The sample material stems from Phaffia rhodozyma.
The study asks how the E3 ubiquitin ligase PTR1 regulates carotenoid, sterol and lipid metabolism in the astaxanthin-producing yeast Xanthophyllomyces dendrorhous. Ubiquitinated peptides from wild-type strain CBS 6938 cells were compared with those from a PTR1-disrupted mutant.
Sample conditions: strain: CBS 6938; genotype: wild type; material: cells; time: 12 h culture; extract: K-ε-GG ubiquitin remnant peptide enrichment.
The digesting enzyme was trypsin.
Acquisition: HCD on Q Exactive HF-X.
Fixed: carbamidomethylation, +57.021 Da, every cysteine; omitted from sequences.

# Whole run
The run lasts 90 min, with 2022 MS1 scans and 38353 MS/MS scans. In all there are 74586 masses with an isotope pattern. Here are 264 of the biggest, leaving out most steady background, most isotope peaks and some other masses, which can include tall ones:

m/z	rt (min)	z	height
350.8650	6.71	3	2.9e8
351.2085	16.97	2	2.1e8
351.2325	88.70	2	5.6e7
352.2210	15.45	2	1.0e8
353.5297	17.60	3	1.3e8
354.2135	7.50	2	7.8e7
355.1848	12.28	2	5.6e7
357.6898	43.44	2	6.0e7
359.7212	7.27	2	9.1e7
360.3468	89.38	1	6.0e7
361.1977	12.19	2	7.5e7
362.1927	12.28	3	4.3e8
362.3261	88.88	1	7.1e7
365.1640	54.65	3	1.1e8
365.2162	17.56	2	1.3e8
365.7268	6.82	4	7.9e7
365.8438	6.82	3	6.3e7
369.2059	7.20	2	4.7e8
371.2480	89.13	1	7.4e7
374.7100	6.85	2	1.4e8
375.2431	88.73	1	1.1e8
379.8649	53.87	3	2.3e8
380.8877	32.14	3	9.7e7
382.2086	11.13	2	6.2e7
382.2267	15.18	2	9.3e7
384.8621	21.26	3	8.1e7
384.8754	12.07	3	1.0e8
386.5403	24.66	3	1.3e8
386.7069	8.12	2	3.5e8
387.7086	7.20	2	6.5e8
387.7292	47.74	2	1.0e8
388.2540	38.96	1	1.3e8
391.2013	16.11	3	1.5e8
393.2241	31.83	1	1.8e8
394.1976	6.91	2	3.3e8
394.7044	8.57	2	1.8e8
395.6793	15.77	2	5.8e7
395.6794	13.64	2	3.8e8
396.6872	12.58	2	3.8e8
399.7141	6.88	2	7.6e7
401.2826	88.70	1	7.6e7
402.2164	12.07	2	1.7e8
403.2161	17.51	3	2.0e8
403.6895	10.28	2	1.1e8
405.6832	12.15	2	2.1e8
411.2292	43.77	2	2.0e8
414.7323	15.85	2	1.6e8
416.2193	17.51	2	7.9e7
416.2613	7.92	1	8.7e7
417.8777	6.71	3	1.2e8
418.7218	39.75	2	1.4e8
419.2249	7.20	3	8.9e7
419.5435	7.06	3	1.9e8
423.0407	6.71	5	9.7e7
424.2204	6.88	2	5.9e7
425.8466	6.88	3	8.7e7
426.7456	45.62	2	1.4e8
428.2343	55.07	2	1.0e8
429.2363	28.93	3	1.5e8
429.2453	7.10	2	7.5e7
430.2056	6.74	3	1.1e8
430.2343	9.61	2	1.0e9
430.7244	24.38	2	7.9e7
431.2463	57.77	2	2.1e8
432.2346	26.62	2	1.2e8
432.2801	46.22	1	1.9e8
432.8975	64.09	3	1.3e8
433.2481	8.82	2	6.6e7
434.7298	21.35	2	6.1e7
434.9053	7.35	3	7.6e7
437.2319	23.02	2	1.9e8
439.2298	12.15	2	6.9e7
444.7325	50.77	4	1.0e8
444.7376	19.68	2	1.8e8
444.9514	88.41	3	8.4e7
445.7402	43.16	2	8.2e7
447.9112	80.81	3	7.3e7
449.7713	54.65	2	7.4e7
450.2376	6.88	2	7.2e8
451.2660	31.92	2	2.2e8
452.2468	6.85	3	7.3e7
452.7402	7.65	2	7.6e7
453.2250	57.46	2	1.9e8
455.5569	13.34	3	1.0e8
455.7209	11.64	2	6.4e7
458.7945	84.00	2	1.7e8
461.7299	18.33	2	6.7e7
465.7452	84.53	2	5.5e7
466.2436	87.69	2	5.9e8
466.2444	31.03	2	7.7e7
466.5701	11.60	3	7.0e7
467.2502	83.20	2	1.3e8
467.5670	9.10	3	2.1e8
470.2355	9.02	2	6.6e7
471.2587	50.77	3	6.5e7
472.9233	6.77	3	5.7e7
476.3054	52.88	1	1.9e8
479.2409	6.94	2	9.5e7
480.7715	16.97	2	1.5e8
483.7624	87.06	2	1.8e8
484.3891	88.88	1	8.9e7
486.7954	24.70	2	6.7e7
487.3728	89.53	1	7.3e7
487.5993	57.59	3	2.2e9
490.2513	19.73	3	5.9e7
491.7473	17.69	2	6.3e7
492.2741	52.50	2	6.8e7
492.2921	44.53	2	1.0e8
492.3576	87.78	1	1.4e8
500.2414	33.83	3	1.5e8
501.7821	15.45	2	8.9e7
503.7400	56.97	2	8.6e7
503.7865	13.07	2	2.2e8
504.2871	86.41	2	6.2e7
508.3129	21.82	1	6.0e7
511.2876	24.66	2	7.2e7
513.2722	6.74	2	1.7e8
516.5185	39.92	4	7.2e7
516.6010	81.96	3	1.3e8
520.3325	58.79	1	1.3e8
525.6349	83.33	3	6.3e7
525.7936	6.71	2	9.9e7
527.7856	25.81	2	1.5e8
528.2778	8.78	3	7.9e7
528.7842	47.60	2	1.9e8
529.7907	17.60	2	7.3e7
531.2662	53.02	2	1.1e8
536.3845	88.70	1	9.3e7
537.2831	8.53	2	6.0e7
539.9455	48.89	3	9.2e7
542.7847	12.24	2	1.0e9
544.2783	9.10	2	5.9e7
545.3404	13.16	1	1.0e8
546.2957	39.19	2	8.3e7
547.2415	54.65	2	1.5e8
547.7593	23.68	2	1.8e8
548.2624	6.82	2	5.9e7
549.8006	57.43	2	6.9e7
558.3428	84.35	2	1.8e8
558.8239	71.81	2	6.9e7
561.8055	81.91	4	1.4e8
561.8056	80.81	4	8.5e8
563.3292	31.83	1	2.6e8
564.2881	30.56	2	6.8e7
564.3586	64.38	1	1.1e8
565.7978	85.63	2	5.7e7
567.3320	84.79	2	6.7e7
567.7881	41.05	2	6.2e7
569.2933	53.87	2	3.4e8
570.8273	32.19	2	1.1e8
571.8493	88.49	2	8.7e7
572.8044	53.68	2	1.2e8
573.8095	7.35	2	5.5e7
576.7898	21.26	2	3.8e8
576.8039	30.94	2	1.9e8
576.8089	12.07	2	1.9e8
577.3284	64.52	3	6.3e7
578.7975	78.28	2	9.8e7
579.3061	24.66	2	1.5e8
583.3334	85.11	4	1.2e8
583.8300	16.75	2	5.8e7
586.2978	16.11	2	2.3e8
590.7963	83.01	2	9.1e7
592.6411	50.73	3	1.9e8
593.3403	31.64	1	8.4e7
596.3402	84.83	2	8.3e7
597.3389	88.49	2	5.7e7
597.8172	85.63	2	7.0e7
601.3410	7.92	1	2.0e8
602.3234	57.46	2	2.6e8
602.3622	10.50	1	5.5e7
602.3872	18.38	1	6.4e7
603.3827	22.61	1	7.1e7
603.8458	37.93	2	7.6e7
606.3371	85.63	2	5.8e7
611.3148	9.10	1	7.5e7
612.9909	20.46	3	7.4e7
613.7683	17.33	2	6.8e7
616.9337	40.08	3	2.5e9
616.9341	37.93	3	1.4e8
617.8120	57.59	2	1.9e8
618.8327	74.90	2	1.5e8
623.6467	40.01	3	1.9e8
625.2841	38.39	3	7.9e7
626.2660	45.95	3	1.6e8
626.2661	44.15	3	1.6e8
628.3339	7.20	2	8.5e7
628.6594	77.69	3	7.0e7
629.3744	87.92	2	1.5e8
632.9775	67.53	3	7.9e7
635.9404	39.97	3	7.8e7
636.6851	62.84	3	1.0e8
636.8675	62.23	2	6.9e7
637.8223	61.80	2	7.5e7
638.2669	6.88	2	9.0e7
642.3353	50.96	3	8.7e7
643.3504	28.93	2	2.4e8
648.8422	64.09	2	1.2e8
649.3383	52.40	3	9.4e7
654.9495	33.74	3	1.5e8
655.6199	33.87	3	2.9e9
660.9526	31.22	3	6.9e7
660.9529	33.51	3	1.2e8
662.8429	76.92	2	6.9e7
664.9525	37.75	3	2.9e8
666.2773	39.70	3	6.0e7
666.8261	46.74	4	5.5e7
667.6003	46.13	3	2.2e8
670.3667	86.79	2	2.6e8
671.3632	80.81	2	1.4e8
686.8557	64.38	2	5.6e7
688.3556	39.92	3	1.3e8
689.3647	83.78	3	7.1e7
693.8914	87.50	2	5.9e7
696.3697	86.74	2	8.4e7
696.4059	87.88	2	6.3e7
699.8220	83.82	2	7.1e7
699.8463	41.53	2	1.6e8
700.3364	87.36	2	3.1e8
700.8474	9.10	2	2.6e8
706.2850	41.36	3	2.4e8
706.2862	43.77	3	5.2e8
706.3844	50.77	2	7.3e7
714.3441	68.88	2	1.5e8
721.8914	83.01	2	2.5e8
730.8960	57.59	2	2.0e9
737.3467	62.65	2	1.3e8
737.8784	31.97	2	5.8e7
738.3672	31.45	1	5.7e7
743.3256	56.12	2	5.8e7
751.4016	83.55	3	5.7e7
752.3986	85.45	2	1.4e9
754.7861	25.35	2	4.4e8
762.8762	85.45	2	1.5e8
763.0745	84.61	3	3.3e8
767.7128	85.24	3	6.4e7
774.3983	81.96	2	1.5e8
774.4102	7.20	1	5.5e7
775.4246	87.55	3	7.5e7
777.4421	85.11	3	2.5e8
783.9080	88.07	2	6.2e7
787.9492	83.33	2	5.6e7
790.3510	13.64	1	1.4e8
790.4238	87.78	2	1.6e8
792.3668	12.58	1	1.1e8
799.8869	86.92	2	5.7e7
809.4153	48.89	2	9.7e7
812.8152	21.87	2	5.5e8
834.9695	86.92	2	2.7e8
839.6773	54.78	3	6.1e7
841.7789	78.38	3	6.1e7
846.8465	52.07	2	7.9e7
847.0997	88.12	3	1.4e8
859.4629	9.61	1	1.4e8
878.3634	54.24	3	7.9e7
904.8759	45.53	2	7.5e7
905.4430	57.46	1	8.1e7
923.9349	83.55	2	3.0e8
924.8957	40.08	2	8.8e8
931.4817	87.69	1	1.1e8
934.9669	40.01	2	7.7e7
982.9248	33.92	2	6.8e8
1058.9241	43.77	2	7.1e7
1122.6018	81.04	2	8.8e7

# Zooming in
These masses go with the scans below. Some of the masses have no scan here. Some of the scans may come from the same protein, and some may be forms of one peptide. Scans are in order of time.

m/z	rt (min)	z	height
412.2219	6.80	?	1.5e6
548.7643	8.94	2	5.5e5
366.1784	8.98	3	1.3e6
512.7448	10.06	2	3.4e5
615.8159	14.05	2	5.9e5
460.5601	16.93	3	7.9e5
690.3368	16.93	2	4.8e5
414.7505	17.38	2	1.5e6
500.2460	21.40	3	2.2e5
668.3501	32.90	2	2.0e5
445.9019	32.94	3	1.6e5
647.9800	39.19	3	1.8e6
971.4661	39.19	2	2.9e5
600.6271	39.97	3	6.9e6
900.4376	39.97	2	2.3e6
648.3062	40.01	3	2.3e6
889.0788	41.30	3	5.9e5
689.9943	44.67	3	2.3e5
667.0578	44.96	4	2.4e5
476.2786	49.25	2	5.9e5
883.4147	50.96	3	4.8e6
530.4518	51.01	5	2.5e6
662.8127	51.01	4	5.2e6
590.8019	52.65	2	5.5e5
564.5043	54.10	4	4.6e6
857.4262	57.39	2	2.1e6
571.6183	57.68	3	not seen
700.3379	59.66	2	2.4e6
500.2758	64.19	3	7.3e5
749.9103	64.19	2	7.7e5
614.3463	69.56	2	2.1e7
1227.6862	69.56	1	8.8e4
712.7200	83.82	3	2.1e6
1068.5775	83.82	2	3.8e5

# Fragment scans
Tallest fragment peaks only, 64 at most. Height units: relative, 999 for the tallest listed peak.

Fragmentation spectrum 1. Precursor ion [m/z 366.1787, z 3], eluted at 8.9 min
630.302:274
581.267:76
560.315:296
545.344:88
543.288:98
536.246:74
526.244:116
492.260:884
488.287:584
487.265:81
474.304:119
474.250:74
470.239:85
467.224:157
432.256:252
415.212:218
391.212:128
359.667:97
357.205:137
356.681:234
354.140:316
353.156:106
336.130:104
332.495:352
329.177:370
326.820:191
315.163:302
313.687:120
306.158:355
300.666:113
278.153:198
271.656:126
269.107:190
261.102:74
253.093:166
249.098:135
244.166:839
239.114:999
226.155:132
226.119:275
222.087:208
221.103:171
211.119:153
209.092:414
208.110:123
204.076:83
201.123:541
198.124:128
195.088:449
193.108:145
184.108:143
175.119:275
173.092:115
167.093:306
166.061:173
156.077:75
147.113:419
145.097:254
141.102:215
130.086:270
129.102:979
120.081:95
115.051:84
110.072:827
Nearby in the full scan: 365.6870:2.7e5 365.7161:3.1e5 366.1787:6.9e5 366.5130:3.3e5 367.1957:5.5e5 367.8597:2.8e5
Peak labels:
239.114  b(2)
129.102  y(1)-H2O
110.072  immonium H
147.113  y(1)
332.495  y(8)+++
354.140  b(3)
630.302  y(5)
130.086  y(1)-NH3
415.212  y(3)
278.153  y(2)
221.103  b(2)-H2O
467.224  b(4)
211.119  a(2)
208.110  y(3)++
526.244  y(4)-NH3
353.156  internal-SQH
336.130  b(3)-H2O
536.246  b(5)-H2O
Putative IDs:
1. THDLSQHMK: 0.99
From: Dna mismatch repair protein msh2 (A0A0F7SJ43, Phaffia rhodozyma)

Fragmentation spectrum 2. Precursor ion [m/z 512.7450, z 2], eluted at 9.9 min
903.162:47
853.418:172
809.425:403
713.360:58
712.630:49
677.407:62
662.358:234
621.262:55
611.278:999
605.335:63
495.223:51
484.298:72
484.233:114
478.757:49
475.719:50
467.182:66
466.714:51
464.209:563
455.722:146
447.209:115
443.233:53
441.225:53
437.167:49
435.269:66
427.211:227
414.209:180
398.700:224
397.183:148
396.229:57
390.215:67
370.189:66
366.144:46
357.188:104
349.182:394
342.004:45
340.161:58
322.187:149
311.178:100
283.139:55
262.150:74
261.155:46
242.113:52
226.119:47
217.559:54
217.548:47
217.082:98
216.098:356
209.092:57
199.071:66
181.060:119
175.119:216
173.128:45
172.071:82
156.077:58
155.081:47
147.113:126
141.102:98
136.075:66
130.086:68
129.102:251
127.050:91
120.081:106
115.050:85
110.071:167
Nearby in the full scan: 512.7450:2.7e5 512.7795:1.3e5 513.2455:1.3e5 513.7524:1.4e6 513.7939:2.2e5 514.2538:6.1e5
Peak labels:
611.278  y(5)
464.209  y(4)
349.182  y(3)
427.211  y(7)++
175.119  y(1)
414.209  b(4)
853.418  y(7)
397.183  b(4)-NH3
455.722  y(8)++
447.209  y(8)-NH3++
120.081  immonium F
172.071  b(2)
262.150  y(2)
390.215  internal-NKF
370.189  y(6)++
437.167  internal-FDSS
Putative IDs:
1. NGNKFDSSR: 0.99
From: peptidylprolyl isomerase (A0A0F7SY40, Phaffia rhodozyma)

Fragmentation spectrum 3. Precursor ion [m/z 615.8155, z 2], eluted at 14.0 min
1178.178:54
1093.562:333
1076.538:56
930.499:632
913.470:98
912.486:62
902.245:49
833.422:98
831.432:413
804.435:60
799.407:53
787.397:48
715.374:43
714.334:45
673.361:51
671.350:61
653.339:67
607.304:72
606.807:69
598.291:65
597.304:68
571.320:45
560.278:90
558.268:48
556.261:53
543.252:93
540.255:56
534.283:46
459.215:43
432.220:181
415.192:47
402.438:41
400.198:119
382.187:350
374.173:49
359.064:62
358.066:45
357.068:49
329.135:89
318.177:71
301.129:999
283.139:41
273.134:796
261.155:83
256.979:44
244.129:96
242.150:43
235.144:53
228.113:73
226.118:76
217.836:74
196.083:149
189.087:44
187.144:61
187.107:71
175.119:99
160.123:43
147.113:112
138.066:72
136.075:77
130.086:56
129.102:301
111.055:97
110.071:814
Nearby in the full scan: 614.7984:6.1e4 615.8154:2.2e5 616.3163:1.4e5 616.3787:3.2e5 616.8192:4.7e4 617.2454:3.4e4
Peak labels:
301.129  b(2)
110.071  immonium H
273.134  a(2)
930.499  y(9)
831.432  y(8)
382.187  b(3)-H2O
1093.562  y(10)
129.102  y(1)-H2O
432.220  y(4)
400.198  b(3)
147.113  y(1)
244.129  y(2)-NH3
543.252  y(5)-NH3
560.278  y(5)
261.155  y(2)
136.075  immonium Y
607.304  prec-NH3++
318.177  y(3)
606.807  prec-H2O++
653.339  b(6)-H2O
912.486  y(9)-H2O
671.350  b(6)
1076.538  y(10)-NH3
540.255  b(5)-H2O
130.086  y(1)-NH3
799.407  b(7)
673.361  y(6)
558.268  b(5)
415.192  y(4)-NH3
242.150  internal-LQ
Putative IDs:
1. HYVGTLQNGNK: 0.99
From: peptidylprolyl isomerase (A0A0F7SY40, Phaffia rhodozyma)

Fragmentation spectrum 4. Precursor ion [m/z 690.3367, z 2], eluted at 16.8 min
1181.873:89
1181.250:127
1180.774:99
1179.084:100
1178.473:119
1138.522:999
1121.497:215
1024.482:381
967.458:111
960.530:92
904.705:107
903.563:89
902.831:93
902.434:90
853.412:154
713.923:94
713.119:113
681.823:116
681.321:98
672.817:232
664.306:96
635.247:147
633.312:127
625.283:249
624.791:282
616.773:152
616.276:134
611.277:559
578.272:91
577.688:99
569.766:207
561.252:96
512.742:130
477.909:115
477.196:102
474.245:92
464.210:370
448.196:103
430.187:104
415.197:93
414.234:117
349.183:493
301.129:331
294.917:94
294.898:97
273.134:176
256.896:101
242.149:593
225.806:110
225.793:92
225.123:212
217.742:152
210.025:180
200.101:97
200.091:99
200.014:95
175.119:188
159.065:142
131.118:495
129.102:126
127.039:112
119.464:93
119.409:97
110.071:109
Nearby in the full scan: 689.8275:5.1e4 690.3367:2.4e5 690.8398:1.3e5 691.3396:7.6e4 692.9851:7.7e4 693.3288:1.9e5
Against scan 2, the neutral mass is about 355.18 Da heavier. The peaks in common include that scan's y(1), y(3), y(4) and y(5).
Peak labels:
1138.522  y(9)
242.149  b(2)
611.277  y(5)
349.183  y(3)
1024.482  y(8)
464.210  y(4)
624.791  y(10)-H2O++
625.283  y(10)-NH3++
1121.497  y(9)-NH3
225.123  b(2)-NH3
569.766  y(9)++
175.119  y(1)
853.412  y(6)
512.742  y(8)++
681.823  prec-NH3++
967.458  y(7)
561.252  y(9)-NH3++
Putative IDs:
1. LQNGNK(+114.04)FDSSR: 0.99
From: peptidylprolyl isomerase (A0A0F7SY40, Phaffia rhodozyma)

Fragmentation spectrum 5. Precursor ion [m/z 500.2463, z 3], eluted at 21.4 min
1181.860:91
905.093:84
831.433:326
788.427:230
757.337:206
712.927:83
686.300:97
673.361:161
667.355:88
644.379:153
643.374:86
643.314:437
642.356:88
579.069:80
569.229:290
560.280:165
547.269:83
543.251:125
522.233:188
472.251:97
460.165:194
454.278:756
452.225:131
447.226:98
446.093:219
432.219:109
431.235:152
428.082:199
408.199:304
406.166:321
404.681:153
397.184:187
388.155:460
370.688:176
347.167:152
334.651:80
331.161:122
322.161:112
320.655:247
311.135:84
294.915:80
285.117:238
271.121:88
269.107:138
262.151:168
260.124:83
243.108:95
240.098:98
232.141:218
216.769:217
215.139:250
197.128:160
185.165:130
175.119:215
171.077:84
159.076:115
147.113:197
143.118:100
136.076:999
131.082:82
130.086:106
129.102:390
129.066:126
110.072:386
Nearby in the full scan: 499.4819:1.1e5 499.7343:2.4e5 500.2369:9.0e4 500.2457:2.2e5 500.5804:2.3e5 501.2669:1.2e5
Relative to scan 3, this peptide measures about 268.10 Da heavier. Shared peaks include scan 3's y(1), y(4), y(5), y(6) and y(8). Moved by the same mass: scan 3's b(2) to 569.229 (b(4) here).
Peak labels:
136.076  immonium Y
388.155  b(3)-H2O
129.102  y(1)-H2O
110.072  immonium H
831.433  y(8)
406.166  b(3)
569.229  b(4)
285.117  b(4)++
147.113  y(1)
560.280  y(5)
673.361  y(6)
404.681  b(7)-H2O++
269.107  b(2)
543.251  y(5)-NH3
432.219  y(4)
130.086  y(1)-NH3
131.082  y(2)++
334.651  b(5)++
Putative IDs:
1. HMHYVGTLQNGNK: 0.99
From: peptidylprolyl isomerase (A0A0F7SY40, Phaffia rhodozyma)

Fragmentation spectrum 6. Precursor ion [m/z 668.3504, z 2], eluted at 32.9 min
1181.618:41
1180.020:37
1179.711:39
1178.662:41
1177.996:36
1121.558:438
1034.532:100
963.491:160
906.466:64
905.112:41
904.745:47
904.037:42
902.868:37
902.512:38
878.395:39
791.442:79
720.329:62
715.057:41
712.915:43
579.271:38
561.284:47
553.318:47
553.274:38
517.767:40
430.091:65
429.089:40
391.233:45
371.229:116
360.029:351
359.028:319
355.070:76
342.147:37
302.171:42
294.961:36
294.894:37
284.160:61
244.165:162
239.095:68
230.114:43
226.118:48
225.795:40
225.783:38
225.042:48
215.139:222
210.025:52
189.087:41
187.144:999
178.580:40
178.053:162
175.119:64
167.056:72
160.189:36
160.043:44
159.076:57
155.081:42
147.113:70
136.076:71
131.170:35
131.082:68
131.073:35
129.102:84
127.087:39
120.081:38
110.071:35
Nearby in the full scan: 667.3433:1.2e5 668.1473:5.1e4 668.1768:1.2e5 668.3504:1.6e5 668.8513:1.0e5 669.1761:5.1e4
Peak labels:
187.144  a(2)
1121.558  y(10)
215.139  b(2)
244.165  y(2)
963.491  y(8)
1034.532  y(9)
129.102  y(1)-H2O
791.442  y(6)
147.113  y(1)
131.082  internal-SA-CO
906.466  y(7)
284.160  b(3)-H2O
159.076  internal-SA
561.284  y(10)++
391.233  y(3)
302.171  b(3)
517.767  y(9)++
120.081  immonium F
Putative IDs:
1. TISAGDGK(+114.04)TFPK: 0.99
From: peptidylprolyl isomerase (A0A0F7SY40, Phaffia rhodozyma)

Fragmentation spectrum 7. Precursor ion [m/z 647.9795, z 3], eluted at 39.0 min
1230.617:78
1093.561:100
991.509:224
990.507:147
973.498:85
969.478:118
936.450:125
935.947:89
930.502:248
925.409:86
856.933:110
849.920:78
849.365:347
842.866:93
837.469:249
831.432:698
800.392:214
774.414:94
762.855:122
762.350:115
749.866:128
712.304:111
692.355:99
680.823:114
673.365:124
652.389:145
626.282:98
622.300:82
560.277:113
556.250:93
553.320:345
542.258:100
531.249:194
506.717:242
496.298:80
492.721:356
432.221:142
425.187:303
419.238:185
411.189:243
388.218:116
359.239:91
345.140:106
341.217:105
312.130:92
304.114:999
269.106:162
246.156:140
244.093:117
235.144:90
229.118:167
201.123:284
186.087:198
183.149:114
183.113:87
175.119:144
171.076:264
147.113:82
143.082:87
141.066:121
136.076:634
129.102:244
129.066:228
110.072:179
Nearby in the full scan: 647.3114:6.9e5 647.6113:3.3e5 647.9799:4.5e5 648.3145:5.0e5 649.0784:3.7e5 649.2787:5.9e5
Against scan 5, the neutral mass is about 443.20 Da heavier. Recurring here: that scan's y(1), y(4), y(5), y(6) and y(8). Shifted by that mass, divided by the ion's charge: that scan's b(2) to 712.304 (b(7) here), b(3) to 849.365 (b(8) here), b(4)++ to 506.717 (b(9)++ here), b(5)++ to 556.250 (b(10)++ here).
Peak labels:
831.432  y(8)
136.076  immonium Y
849.365  b(8)
425.187  b(8)++
930.502  y(9)
129.102  y(1)-H2O
506.717  b(9)++
129.066  b(2)
110.072  immonium H
432.221  y(4)
749.866  y(13)++
936.450  y(17)++ 13C
673.365  y(6)
244.093  b(3)
560.277  y(5)
712.304  b(7)
345.140  b(4)
1093.561  y(10)
626.282  b(12)-H2O++
774.414  y(7)
556.250  b(10)++
935.947  y(17)++
147.113  y(1)
849.920  y(15)++
1230.617  y(11)
Putative IDs:
1. AGDTVHMHYVGTLQNGNK: 0.99
From: peptidylprolyl isomerase (A0A0F7SY40, Phaffia rhodozyma)

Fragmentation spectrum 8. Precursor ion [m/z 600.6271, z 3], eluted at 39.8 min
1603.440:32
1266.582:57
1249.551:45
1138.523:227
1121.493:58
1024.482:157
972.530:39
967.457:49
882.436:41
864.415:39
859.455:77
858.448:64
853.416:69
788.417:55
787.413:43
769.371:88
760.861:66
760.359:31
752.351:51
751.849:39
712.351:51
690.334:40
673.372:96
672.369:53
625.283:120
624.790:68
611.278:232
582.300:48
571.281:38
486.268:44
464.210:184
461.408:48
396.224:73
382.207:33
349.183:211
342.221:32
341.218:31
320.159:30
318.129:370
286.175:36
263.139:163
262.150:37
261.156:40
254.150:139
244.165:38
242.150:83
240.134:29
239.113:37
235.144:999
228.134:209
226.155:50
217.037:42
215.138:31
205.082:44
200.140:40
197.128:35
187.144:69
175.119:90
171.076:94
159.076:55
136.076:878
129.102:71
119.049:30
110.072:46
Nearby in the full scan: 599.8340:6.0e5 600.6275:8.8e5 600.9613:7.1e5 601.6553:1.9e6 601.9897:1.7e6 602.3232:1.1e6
Compared with scan 4, this peptide measures about 420.20 Da heavier. Recurring here: that scan's y(1), y(3), y(4), y(5), y(6), y(7), y(8) and y(9).
Peak labels:
235.144  a(2)
136.076  immonium Y
611.278  y(5)
1138.523  y(9)
349.183  y(3)
464.210  y(4)
263.139  b(2)
1024.482  y(8)
625.283  y(10)-NH3++
175.119  y(1)
769.371  y(13)++
242.150  internal-LQ
187.144  internal-TL-CO
853.416  y(6)
624.790  y(10)-H2O++
760.861  b(13)-H2O++
1121.493  y(9)-NH3
1266.582  y(10)
159.076  internal-GT
967.457  y(7)
1249.551  y(10)-NH3
690.334  y(11)++
262.150  y(2)
197.128  internal-TL-H2O
760.359  y(13)-H2O++
215.138  internal-TL
320.159  b(3)
Putative IDs:
1. YVGTLQNGNK(+114.04)FDSSR: 0.99
From: peptidylprolyl isomerase (A0A0F7SY40, Phaffia rhodozyma)

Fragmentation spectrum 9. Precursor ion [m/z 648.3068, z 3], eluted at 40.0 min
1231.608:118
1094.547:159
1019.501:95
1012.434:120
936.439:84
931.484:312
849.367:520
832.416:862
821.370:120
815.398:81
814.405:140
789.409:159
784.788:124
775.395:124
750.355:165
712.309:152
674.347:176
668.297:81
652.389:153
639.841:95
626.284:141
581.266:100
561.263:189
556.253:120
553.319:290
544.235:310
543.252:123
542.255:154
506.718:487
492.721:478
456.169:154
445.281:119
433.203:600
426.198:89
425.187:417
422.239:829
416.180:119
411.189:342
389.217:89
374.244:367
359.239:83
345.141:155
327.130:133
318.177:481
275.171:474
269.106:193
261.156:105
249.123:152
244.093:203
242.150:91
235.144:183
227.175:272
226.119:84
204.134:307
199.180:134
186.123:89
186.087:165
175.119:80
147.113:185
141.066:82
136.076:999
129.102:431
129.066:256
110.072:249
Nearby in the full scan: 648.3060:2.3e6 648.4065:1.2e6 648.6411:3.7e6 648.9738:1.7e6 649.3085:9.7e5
Relative to scan 7, this peptide measures about 0.98 Da heavier. The peaks in common include scan 7's b(3), b(4), b(7), b(8), b(8)++, b(9)++, b(10)++ and y(1). Shifted by that mass: that scan's y(4) to 433.203, y(5) to 561.263, y(6) to 674.347, y(7) to 775.395, y(8) to 832.416.
Peak labels:
136.076  immonium Y
832.416  y(8)
433.203  y(4)
849.367  b(8)
506.718  b(9)++
318.177  y(3)
129.102  y(1)-H2O
425.187  b(8)++
931.484  y(9)
544.235  y(5)-NH3
129.066  b(2)
110.072  immonium H
244.093  b(3)
269.106  internal-HM
561.263  y(5)
147.113  y(1)
674.347  y(6)
750.355  y(13)++
1094.547  y(10)
345.141  b(4)
712.309  b(7)
626.284  b(12)-H2O++
814.405  y(8)-H2O
327.130  b(4)-H2O
775.395  y(7)
556.253  b(10)++
821.370  a(8)
1012.434  b(9)
416.180  y(4)-NH3
1231.608  y(11)
261.156  y(2)
581.266  b(6)
242.150  internal-LQ
426.198  b(5)-H2O
936.439  y(17)++
Putative IDs:
1. AGDTVHMHYVGTLQN(+0.98)GNK: 0.99
From: peptidylprolyl isomerase (A0A0F7SY40, Phaffia rhodozyma)

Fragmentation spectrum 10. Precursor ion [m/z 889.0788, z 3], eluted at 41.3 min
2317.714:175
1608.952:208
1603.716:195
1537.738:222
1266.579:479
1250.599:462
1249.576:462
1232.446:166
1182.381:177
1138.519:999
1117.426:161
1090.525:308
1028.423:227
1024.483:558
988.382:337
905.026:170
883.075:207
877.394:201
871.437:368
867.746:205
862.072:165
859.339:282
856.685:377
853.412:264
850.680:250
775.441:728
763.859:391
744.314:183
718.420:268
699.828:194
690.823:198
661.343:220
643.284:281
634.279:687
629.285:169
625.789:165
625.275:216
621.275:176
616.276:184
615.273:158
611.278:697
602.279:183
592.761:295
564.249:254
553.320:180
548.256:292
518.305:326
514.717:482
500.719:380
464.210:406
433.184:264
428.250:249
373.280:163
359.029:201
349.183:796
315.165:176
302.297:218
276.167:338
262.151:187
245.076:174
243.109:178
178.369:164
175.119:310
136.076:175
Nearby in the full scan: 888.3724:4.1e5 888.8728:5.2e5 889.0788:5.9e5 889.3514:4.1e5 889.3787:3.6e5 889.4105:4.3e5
Peak labels:
1138.519  y(9)
349.183  y(3)
611.278  y(5)
634.279  b(12)-H2O++
1024.483  y(8)
514.717  b(9)++
1266.579  y(10)
464.210  y(4)
763.859  b(14)++
175.119  y(1)
592.761  b(11)++
643.284  b(12)++
853.412  y(6)
433.184  b(8)++
564.249  b(10)++
1028.423  b(9)
1537.738  y(13)
625.275  y(10)-NH3++
883.075  prec-NH3+++
690.823  b(13)-H2O++
699.828  b(13)++
262.151  y(2)
243.109  internal-QN
136.076  immonium Y
Putative IDs:
1. AGDTVHM(+15.99)HYVGTLQNGNK(+114.04)FDSSR selected as M+1: 0.95
From: peptidylprolyl isomerase (A0A0F7SY40, Phaffia rhodozyma)

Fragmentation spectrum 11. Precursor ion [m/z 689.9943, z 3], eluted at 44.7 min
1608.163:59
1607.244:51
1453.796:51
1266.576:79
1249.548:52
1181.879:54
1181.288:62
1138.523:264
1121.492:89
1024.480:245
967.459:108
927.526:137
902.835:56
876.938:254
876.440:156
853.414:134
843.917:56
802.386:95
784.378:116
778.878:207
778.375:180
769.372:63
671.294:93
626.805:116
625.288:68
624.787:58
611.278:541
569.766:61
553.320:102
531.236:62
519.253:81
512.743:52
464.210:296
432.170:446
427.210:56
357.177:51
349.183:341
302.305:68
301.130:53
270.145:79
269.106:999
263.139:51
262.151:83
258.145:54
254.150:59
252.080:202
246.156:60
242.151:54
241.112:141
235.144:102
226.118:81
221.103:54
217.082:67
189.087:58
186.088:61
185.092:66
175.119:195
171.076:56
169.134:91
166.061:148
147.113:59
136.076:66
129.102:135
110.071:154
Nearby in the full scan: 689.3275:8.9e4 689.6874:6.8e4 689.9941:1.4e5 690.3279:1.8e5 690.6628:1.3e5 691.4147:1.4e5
Compared with scan 8, this peptide measures about 268.10 Da heavier. The peaks in common include scan 8's y(4), y(5), y(6), y(7), y(8), y(9), y(10) and y(13)++. Moved by the same mass: that scan's b(2) to 531.236 (b(4) here).
Peak labels:
269.106  b(2)
611.278  y(5)
432.170  b(3)
349.183  y(3)
464.210  y(4)
1138.523  y(9)
1024.480  y(8)
175.119  y(1)
110.071  immonium H
241.112  a(2)
853.414  y(6)
784.378  b(7)-H2O
967.459  y(7)
235.144  internal-YV-CO
802.386  b(7)
671.294  b(6)-H2O
1121.492  y(9)-NH3
262.151  y(2)
1266.576  y(10)
625.288  y(10)-H2O++ 13C
136.076  immonium Y
769.372  y(13)++
531.236  b(4)
569.766  y(9)++
624.787  y(10)-H2O++
427.210  y(6)++
242.151  internal-LQ
258.145  internal-VGT
301.130  internal-HY
512.743  y(8)++
1249.548  y(10)-NH3
263.139  internal-YV
Putative IDs:
1. MHYVGTLQNGNK(+114.04)FDSSR: 0.99
From: peptidylprolyl isomerase (A0A0F7SY40, Phaffia rhodozyma)

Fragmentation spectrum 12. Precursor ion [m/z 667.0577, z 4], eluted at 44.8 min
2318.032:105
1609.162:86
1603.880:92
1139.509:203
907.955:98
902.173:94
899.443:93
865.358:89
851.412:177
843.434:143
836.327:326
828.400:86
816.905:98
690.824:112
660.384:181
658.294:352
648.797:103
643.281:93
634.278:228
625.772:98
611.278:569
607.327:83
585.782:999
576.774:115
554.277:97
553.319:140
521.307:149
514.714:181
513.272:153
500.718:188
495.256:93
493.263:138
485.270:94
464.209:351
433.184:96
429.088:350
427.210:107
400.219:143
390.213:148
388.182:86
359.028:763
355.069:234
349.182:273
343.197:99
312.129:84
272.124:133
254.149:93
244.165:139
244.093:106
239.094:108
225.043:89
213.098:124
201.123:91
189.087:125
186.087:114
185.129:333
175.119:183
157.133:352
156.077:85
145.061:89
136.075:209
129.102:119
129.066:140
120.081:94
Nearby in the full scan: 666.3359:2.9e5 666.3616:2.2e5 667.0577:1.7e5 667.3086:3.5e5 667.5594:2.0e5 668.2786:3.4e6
Relative to scan 11, this peptide measures about 597.24 Da heavier. Shared peaks include that scan's y(1), y(3), y(4), y(5) and y(6)++.
Peak labels:
611.278  y(5)
464.209  y(4)
349.182  y(3)
634.278  y(10)++
136.075  immonium Y
1139.509  y(9)
175.119  y(1)
514.714  b(9)++
400.219  internal-GTLQ
129.066  b(2)
690.824  y(11)++
427.210  y(6)++
244.093  b(3)
343.197  internal-TLQ
625.772  y(10)-NH3++
433.184  b(8)++
120.081  immonium F
643.281  b(12)++
865.358  b(8)
Putative IDs:
1. AGDTVHM(+15.99)HYVGTLQN(+0.98)GNK(+114.04)FDSSR: 0.80
2. AGDTVHM(+15.99)HYVGTLQNGN(+0.98)K(+114.04)FDSSR: 0.10
From: peptidylprolyl isomerase (A0A0F7SY40, Phaffia rhodozyma)

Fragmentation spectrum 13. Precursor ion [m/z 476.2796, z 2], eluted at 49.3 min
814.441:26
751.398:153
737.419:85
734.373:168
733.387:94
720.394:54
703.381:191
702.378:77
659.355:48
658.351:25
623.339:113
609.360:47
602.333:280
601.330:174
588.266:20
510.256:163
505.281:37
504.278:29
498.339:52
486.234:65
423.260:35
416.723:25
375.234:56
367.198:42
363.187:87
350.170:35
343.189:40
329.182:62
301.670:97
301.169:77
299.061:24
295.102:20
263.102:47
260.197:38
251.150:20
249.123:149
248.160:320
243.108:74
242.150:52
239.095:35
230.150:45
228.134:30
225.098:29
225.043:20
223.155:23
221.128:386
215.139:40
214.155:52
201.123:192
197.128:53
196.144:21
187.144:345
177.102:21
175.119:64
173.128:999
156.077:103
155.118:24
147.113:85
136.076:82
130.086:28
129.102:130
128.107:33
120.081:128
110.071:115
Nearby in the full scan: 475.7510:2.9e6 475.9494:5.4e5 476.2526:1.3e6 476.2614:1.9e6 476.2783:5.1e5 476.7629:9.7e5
Peak labels:
187.144  a(2)
129.102  y(1)-H2O
147.113  y(1)
737.419  y(6)
136.076  immonium Y
720.394  y(6)-NH3
197.128  b(2)-H2O
609.360  y(5)
215.139  b(2)
260.197  y(2)
423.260  y(3)
130.086  y(1)-NH3
Putative IDs:
1. TLQSVYLK: 0.90
From: Dna mismatch repair protein msh2 (A0A0F7SJ43, Phaffia rhodozyma)
Looks chimeric with: TVQIFDTK, charge 2, m/z 476.26; its peaks: b(2) 201.123, y(2) 248.160, b(3) 329.182, y(3) 363.187, y(4) 510.256, y(5) 623.339, y(6) 751.398

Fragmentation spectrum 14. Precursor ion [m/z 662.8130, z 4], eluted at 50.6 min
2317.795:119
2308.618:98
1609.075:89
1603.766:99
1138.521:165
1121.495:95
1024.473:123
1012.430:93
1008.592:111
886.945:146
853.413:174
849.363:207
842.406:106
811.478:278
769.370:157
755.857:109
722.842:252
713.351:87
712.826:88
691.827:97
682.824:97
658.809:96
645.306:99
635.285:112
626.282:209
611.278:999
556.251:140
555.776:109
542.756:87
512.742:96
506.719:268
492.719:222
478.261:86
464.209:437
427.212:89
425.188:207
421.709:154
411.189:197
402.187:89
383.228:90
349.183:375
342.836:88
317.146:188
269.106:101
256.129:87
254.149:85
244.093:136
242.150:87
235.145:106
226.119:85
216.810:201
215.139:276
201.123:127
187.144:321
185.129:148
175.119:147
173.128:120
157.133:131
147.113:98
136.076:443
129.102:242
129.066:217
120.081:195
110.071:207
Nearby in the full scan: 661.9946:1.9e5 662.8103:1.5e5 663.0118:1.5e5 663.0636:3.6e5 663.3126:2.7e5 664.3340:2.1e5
Against scan 11, the neutral mass is about 580.26 Da heavier. Shared peaks include that scan's y(4), y(5), y(6), y(6)++, y(8), y(8)++, y(9) and y(13)++. Shifted by that mass: scan 11's b(2) to 849.363 (b(8) here), b(3) to 1012.430 (b(9) here).
Peak labels:
611.278  y(5)
136.076  immonium Y
464.209  y(4)
349.183  y(3)
187.144  internal-TL-CO
215.139  internal-TL
506.719  b(9)++
129.066  b(2)
626.282  b(12)-H2O++
849.363  b(8)
425.188  b(8)++
110.071  immonium H
120.081  immonium F
853.413  y(6)
1138.521  y(9)
769.370  y(13)++
175.119  y(1)
556.251  b(10)++
244.093  b(3)
201.123  internal-TV
1024.473  y(8)
173.128  internal-TV-CO
635.285  b(12)++
755.857  b(14)++
269.106  internal-HM
691.827  b(13)++
682.824  b(13)-H2O++
512.742  y(8)++
1121.495  y(9)-NH3
1012.430  b(9)
427.212  y(6)++
242.150  internal-LQ
Putative IDs:
1. AGDTVHMHYVGTLQNGNK(+114.04)FDSSR: 0.99
From: peptidylprolyl isomerase (A0A0F7SY40, Phaffia rhodozyma)

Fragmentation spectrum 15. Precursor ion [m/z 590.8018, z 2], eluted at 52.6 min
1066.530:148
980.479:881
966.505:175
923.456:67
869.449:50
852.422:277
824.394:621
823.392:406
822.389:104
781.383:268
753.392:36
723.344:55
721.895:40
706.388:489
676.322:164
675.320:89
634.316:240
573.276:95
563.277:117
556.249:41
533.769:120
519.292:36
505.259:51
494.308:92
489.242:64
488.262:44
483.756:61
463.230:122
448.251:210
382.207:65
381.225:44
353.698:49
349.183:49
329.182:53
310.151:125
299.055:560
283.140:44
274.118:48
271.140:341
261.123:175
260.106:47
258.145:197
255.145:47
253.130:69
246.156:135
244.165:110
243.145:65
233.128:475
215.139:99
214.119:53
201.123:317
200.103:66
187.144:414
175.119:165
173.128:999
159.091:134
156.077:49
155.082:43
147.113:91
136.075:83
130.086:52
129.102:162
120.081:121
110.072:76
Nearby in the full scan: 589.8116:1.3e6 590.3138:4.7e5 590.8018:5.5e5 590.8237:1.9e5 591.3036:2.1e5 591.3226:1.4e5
Peak labels:
173.128  a(2)
980.479  y(10)
201.123  b(2)
852.422  y(8)
781.383  y(7)
634.316  y(6)
448.251  y(4)
258.145  b(3)
175.119  y(1)
120.081  immonium F
563.277  y(5)
923.456  y(9)
200.103  internal-GAA
382.207  b(5)-H2O
329.182  b(4)
349.183  y(3)
Putative IDs:
1. TVGAAFADVSSR: 0.99
From: Dna mismatch repair protein msh2 (A0A0F7SJ43, Phaffia rhodozyma)

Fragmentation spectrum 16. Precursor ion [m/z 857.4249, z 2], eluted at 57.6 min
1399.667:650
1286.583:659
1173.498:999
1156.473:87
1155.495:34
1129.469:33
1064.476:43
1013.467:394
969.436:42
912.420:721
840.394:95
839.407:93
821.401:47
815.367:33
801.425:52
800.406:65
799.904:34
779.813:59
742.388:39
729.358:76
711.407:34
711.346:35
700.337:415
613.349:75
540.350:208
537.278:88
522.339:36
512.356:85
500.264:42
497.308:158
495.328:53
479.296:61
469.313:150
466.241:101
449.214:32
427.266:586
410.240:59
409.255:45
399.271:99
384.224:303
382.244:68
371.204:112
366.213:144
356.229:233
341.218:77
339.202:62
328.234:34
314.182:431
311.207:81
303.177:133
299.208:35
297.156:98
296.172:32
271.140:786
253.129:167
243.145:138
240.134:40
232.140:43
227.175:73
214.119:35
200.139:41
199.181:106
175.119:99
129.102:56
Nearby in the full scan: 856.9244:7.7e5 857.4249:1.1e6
Peak labels:
1173.498  y(10)
912.420  y(8)
1286.583  y(11)
1399.667  y(12)
427.266  b(3)
314.182  b(2)
700.337  y(6)
1013.467  y(9)
356.229  internal-K(+114.04)L
540.350  b(4)
469.313  internal-K(+114.04)LI
303.177  y(3)
199.181  internal-LI-CO
466.241  y(4)
175.119  y(1)
399.271  a(3)
297.156  b(2)-NH3
537.278  y(5)
1156.473  y(10)-NH3
512.356  a(4)
227.175  internal-LI
410.240  b(3)-NH3
801.425  b(6)
821.401  y(13)++
409.255  b(3)-H2O
522.339  b(4)-H2O
328.234  internal-K(+114.04)L-CO
1155.495  y(10)-H2O
815.367  y(7)
449.214  y(4)-NH3
296.172  b(2)-H2O
Putative IDs:
1. AK(+114.04)LICTPDYAYGAR selected as M+1: 0.99
From: peptidylprolyl isomerase (A0A0F7SY40, Phaffia rhodozyma)

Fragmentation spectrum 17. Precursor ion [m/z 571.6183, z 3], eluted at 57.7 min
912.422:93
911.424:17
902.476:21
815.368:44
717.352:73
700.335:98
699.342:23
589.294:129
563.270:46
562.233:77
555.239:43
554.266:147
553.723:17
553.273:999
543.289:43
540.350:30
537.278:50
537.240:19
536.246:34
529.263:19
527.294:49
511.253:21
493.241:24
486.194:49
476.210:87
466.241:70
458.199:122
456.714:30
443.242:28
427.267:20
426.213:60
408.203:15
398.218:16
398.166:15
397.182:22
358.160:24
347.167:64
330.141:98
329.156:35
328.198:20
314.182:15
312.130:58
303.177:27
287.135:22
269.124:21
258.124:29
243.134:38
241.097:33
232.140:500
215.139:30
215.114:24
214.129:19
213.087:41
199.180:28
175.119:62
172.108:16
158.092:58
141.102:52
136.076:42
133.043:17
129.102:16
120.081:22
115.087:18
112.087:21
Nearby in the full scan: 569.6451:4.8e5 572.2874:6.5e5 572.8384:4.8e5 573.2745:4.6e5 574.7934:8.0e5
Peak labels:
700.335  y(6)
912.422  y(8)
466.241  y(4)
175.119  y(1)
158.092  y(1)-NH3
537.278  y(5)
815.368  y(7)
136.076  immonium Y
456.714  y(8)++
540.350  b(4)
303.177  y(3)
112.087  immonium R-NH3
427.267  b(3)
133.043  immonium C(cam)
314.182  b(2)
Putative IDs:
1. AK(+114.04)LICTPDYAYGAR: 0.95
From: peptidylprolyl isomerase (A0A0F7SY40, Phaffia rhodozyma)

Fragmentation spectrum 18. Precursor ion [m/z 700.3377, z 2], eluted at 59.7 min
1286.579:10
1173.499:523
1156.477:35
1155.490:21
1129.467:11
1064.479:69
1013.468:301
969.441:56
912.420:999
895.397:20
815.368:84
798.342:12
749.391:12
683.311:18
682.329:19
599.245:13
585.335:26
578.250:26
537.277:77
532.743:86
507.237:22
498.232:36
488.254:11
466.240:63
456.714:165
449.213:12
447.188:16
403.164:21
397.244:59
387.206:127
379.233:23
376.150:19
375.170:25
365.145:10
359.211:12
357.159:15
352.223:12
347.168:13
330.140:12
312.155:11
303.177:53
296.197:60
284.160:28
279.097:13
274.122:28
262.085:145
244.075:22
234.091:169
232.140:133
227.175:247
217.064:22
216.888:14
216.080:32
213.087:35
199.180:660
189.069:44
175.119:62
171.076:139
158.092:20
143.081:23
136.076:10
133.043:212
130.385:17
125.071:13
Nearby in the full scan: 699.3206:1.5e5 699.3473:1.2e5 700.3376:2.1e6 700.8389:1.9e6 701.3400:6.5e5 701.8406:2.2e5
Compared with scan 17, this peptide measures about 313.17 Da lighter. Shared peaks include that scan's y(1), y(3), y(4), y(5), y(7), y(8) and y(8)++. Shifted by that mass: that scan's b(4) to 227.175 (b(2) here).
Peak labels:
912.420  y(8)
199.180  a(2)
1173.499  y(10)
1013.468  y(9)
227.175  b(2)
133.043  immonium C(cam)
234.091  internal-CT-CO
456.714  y(8)++
262.085  internal-CT
387.206  b(3)
815.368  y(7)
537.277  y(5)
466.240  y(4)
175.119  y(1)
303.177  y(3)
498.232  y(9)-H2O++
1156.477  y(10)-NH3
213.087  internal-PD
274.122  internal-IC
578.250  y(10)-H2O++
375.170  internal-ICT
507.237  y(9)++
244.075  internal-CT-H2O
1155.490  y(10)-H2O
158.092  y(1)-NH3
895.397  y(8)-NH3
376.150  internal-PDY
683.311  y(6)-NH3
447.188  internal-PDYA
357.159  internal-ICT-H2O
279.097  internal-DY
449.213  y(4)-NH3
798.342  y(7)-NH3
359.211  a(3)
488.254  b(4)
1286.579  y(11)
136.076  immonium Y
Putative IDs:
1. LICTPDYAYGAR: 0.99
From: peptidylprolyl isomerase (A0A0F7SY40, Phaffia rhodozyma)

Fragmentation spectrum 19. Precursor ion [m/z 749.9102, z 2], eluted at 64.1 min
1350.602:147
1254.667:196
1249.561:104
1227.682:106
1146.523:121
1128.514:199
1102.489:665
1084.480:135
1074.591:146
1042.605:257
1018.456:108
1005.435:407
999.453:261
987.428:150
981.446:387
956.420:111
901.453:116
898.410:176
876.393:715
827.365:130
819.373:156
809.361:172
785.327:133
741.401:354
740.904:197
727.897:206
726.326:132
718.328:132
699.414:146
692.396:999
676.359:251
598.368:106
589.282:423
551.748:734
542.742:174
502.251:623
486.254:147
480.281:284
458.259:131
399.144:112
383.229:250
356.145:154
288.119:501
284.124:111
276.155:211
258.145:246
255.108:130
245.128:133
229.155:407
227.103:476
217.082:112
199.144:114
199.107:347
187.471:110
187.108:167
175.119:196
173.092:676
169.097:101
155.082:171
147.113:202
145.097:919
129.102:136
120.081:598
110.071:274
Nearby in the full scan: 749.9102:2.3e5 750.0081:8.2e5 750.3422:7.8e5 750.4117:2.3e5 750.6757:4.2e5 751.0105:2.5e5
Peak labels:
692.396  y(13)++
120.081  immonium F
741.401  prec-NH3++
1042.605  y(10)
740.904  prec-H2O++
175.119  y(1)
699.414  y(7)
255.108  b(2)-NH3
901.453  b(8)
598.368  y(6)
1227.682  y(12)
Putative IDs:
1. DRGQPFVTPIGVGR: 0.90
From: peptidylprolyl isomerase (A0A0F7SY40, Phaffia rhodozyma)
Looks chimeric with: TADVTCHLTFPEGTESPEEK, charge 3, m/z 750.01; its peaks: y(1) 147.113, b(2) 173.092, y(2) 276.155, b(3) 288.119, y(4) 502.251, y(5) 589.282, y(6) 718.328, b(7) 785.327, y(7) 819.373, y(8) 876.393, b(8) 898.410, b(9) 999.453, y(9) 1005.435, y(10) 1102.489, b(10) 1146.523, y(11) 1249.561, y(12) 1350.602

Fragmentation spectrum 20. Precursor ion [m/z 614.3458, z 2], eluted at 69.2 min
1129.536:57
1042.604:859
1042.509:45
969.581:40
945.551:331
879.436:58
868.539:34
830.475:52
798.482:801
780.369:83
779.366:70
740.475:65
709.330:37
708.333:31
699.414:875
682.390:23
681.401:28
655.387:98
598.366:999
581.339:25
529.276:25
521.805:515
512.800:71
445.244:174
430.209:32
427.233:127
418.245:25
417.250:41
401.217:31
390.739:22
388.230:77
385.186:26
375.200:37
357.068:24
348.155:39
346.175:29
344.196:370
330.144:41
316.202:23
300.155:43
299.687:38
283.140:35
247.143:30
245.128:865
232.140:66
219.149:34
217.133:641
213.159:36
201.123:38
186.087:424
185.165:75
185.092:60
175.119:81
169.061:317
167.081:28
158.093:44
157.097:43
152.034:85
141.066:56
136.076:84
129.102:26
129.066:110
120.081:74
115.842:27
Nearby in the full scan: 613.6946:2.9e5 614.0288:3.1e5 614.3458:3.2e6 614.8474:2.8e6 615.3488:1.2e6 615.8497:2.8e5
Compared with scan 19, this peptide measures about 271.13 Da lighter. Shared peaks include that scan's y(1), y(6), y(7) and y(10).
Peak labels:
598.366  y(6)
699.414  y(7)
245.128  internal-PF
1042.604  y(10)
798.482  y(8)
217.133  internal-PF-CO
521.805  y(10)++
186.087  b(2)
344.196  internal-PFV
945.551  y(9)
169.061  b(2)-NH3
445.244  internal-PFVT
175.119  y(1)
388.230  y(4)
120.081  immonium F
512.800  y(10)-H2O++
232.140  y(2)
158.093  a(2)
157.097  internal-GV
299.687  y(6)++
201.123  internal-VT
283.140  b(3)
219.149  internal-FV-CO
430.209  b(4)
247.143  internal-FV
681.401  y(7)-H2O
129.102  internal-GV-CO
529.276  b(5)
581.339  y(6)-NH3
682.390  y(7)-NH3
390.739  y(8)-H2O++
Putative IDs:
1. GQPFVTPIGVGR: 0.99
From: peptidylprolyl isomerase (A0A0F7SY40, Phaffia rhodozyma)

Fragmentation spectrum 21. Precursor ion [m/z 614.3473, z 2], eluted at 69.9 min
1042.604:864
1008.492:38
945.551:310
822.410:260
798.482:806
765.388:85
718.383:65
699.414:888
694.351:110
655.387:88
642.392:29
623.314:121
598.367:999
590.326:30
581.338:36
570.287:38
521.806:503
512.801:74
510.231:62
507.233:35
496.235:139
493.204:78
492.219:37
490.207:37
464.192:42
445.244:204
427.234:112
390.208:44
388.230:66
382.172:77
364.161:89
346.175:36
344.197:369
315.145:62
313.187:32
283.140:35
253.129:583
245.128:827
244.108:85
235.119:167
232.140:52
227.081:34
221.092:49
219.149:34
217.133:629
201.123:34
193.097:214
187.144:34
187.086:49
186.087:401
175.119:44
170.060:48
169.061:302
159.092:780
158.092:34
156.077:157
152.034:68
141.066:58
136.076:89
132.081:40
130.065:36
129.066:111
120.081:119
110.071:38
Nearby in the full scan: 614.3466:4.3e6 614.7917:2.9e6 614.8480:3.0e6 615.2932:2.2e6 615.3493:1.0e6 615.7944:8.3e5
The same precursor as scan 20. Shared peaks include scan 20's y(2), y(4), y(6), y(7), y(8), y(9), y(10) and y(10)++.
Peak labels:
598.367  y(6)
699.414  y(7)
1042.604  y(10)
245.128  internal-PF
798.482  y(8)
217.133  internal-PF-CO
521.806  y(10)++
186.087  b(2)
344.197  internal-PFV
945.551  y(9)
169.061  b(2)-NH3
445.244  internal-PFVT
120.081  immonium F
512.801  y(10)-H2O++
388.230  y(4)
232.140  y(2)
175.119  y(1)
581.338  y(6)-NH3
283.140  b(3)
201.123  internal-VT
158.092  a(2)
Putative IDs:
1. GQPFVTPIGVGR: 0.99
From: peptidylprolyl isomerase (A0A0F7SY40, Phaffia rhodozyma)

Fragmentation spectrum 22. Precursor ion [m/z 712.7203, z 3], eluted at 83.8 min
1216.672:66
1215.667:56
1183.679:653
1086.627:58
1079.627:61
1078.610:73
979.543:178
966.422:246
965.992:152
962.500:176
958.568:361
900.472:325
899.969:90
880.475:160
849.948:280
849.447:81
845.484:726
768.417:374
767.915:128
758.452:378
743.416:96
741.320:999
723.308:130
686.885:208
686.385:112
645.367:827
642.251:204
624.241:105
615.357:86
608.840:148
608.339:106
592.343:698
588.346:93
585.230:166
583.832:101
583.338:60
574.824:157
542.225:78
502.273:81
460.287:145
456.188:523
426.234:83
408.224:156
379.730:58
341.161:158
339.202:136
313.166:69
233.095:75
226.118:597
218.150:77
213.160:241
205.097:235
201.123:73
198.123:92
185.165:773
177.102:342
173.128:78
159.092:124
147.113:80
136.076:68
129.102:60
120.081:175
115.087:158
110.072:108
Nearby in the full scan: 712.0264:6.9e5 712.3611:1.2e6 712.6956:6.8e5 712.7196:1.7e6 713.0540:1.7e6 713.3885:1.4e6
Peak labels:
645.367  y(5)
185.165  a(2)
845.484  y(7)
592.343  y(10)++
1183.679  y(10)
226.118  internal-PQ
456.188  internal-PGWD
758.452  y(6)
958.568  y(8)
213.160  b(2)
642.251  internal-PGWDEG
962.500  y(17)++
585.230  internal-PGWDE
341.161  internal-PGW
460.287  y(3)
339.202  internal-PQL
159.092  immonium W
583.832  y(10)-NH3++
588.346  y(4)
198.123  internal-PQ-CO
426.234  internal-PQLS
147.113  y(1)
218.150  y(2)
201.123  y(2)-NH3
583.338  y(10)-H2O++
129.102  y(1)-H2O
1086.627  y(9)
379.730  y(6)++
Putative IDs:
1. VIPGWDEGVPQLSLGQK(+114.04)AK: 0.99
From: peptidylprolyl isomerase (A0A0F7SY40, Phaffia rhodozyma)
Looks chimeric with: GFMTYYGVHVVHQLAQAGR, charge 3, m/z 712.03; its peaks: b(2) 205.097, y(5) 502.273, y(6) 615.357, y(7) 743.416, y(8) 880.475, y(9) 979.543, y(10) 1078.610, y(11) 1215.667

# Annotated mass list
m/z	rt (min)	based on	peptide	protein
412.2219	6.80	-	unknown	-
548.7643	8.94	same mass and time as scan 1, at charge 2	THDLSQHMK	Dna mismatch repair protein msh2 (A0A0F7SJ43)
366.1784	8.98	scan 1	THDLSQHMK	Dna mismatch repair protein msh2 (A0A0F7SJ43)
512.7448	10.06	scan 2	NGNKFDSSR	peptidylprolyl isomerase (A0A0F7SY40)
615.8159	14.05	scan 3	HYVGTLQNGNK	peptidylprolyl isomerase (A0A0F7SY40)
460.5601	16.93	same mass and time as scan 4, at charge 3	LQNGNK(+114.04)FDSSR	peptidylprolyl isomerase (A0A0F7SY40)
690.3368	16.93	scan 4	LQNGNK(+114.04)FDSSR	peptidylprolyl isomerase (A0A0F7SY40)
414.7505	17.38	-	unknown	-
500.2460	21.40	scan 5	HMHYVGTLQNGNK	peptidylprolyl isomerase (A0A0F7SY40)
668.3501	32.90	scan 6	TISAGDGK(+114.04)TFPK	peptidylprolyl isomerase (A0A0F7SY40)
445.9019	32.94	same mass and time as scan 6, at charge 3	TISAGDGK(+114.04)TFPK	peptidylprolyl isomerase (A0A0F7SY40)
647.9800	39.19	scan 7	AGDTVHMHYVGTLQNGNK	peptidylprolyl isomerase (A0A0F7SY40)
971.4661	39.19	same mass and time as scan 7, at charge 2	AGDTVHMHYVGTLQNGNK	peptidylprolyl isomerase (A0A0F7SY40)
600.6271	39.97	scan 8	YVGTLQNGNK(+114.04)FDSSR	peptidylprolyl isomerase (A0A0F7SY40)
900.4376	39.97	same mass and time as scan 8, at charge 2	YVGTLQNGNK(+114.04)FDSSR	peptidylprolyl isomerase (A0A0F7SY40)
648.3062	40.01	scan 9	AGDTVHMHYVGTLQN(+0.98)GNK	peptidylprolyl isomerase (A0A0F7SY40)
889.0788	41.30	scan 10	AGDTVHM(+15.99)HYVGTLQNGNK(+114.04)FDSSR selected as M+1	peptidylprolyl isomerase (A0A0F7SY40)
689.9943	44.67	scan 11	MHYVGTLQNGNK(+114.04)FDSSR	peptidylprolyl isomerase (A0A0F7SY40)
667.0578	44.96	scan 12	AGDTVHM(+15.99)HYVGTLQN(+0.98)GNK(+114.04)FDSSR (uncertain)	peptidylprolyl isomerase (A0A0F7SY40)
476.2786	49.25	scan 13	TLQSVYLK	Dna mismatch repair protein msh2 (A0A0F7SJ43)
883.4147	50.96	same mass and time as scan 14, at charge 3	AGDTVHMHYVGTLQNGNK(+114.04)FDSSR	peptidylprolyl isomerase (A0A0F7SY40)
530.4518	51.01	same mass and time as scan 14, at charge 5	AGDTVHMHYVGTLQNGNK(+114.04)FDSSR	peptidylprolyl isomerase (A0A0F7SY40)
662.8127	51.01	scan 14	AGDTVHMHYVGTLQNGNK(+114.04)FDSSR	peptidylprolyl isomerase (A0A0F7SY40)
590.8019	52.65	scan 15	TVGAAFADVSSR	Dna mismatch repair protein msh2 (A0A0F7SJ43)
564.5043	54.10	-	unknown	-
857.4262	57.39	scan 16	AK(+114.04)LICTPDYAYGAR selected as M+1	peptidylprolyl isomerase (A0A0F7SY40)
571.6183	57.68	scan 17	AK(+114.04)LICTPDYAYGAR	peptidylprolyl isomerase (A0A0F7SY40)
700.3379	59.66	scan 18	LICTPDYAYGAR	peptidylprolyl isomerase (A0A0F7SY40)
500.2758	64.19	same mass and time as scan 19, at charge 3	DRGQPFVTPIGVGR	peptidylprolyl isomerase (A0A0F7SY40)
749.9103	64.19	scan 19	DRGQPFVTPIGVGR	peptidylprolyl isomerase (A0A0F7SY40)
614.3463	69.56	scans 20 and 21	GQPFVTPIGVGR	peptidylprolyl isomerase (A0A0F7SY40)
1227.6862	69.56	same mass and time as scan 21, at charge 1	GQPFVTPIGVGR	peptidylprolyl isomerase (A0A0F7SY40)
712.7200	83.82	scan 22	VIPGWDEGVPQLSLGQK(+114.04)AK	peptidylprolyl isomerase (A0A0F7SY40)
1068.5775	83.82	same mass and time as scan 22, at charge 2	VIPGWDEGVPQLSLGQK(+114.04)AK	peptidylprolyl isomerase (A0A0F7SY40)

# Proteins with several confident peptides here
- Scans 1, 13 and 15: 3 peptides of Dna mismatch repair protein msh2 (A0A0F7SJ43, Phaffia rhodozyma). These scans cover residues 165-176, 296-304 and 378-385 of its 948 residues.
- Scans 2, 3, 4, 5, 6, 7, 8, 9, 10, 11, 12, 14, 16, 17, 18, 19, 20, 21 and 22: 14 peptides of peptidylprolyl isomerase (A0A0F7SY40, Phaffia rhodozyma). These scans cover residues 34-113 of its 1191 residues.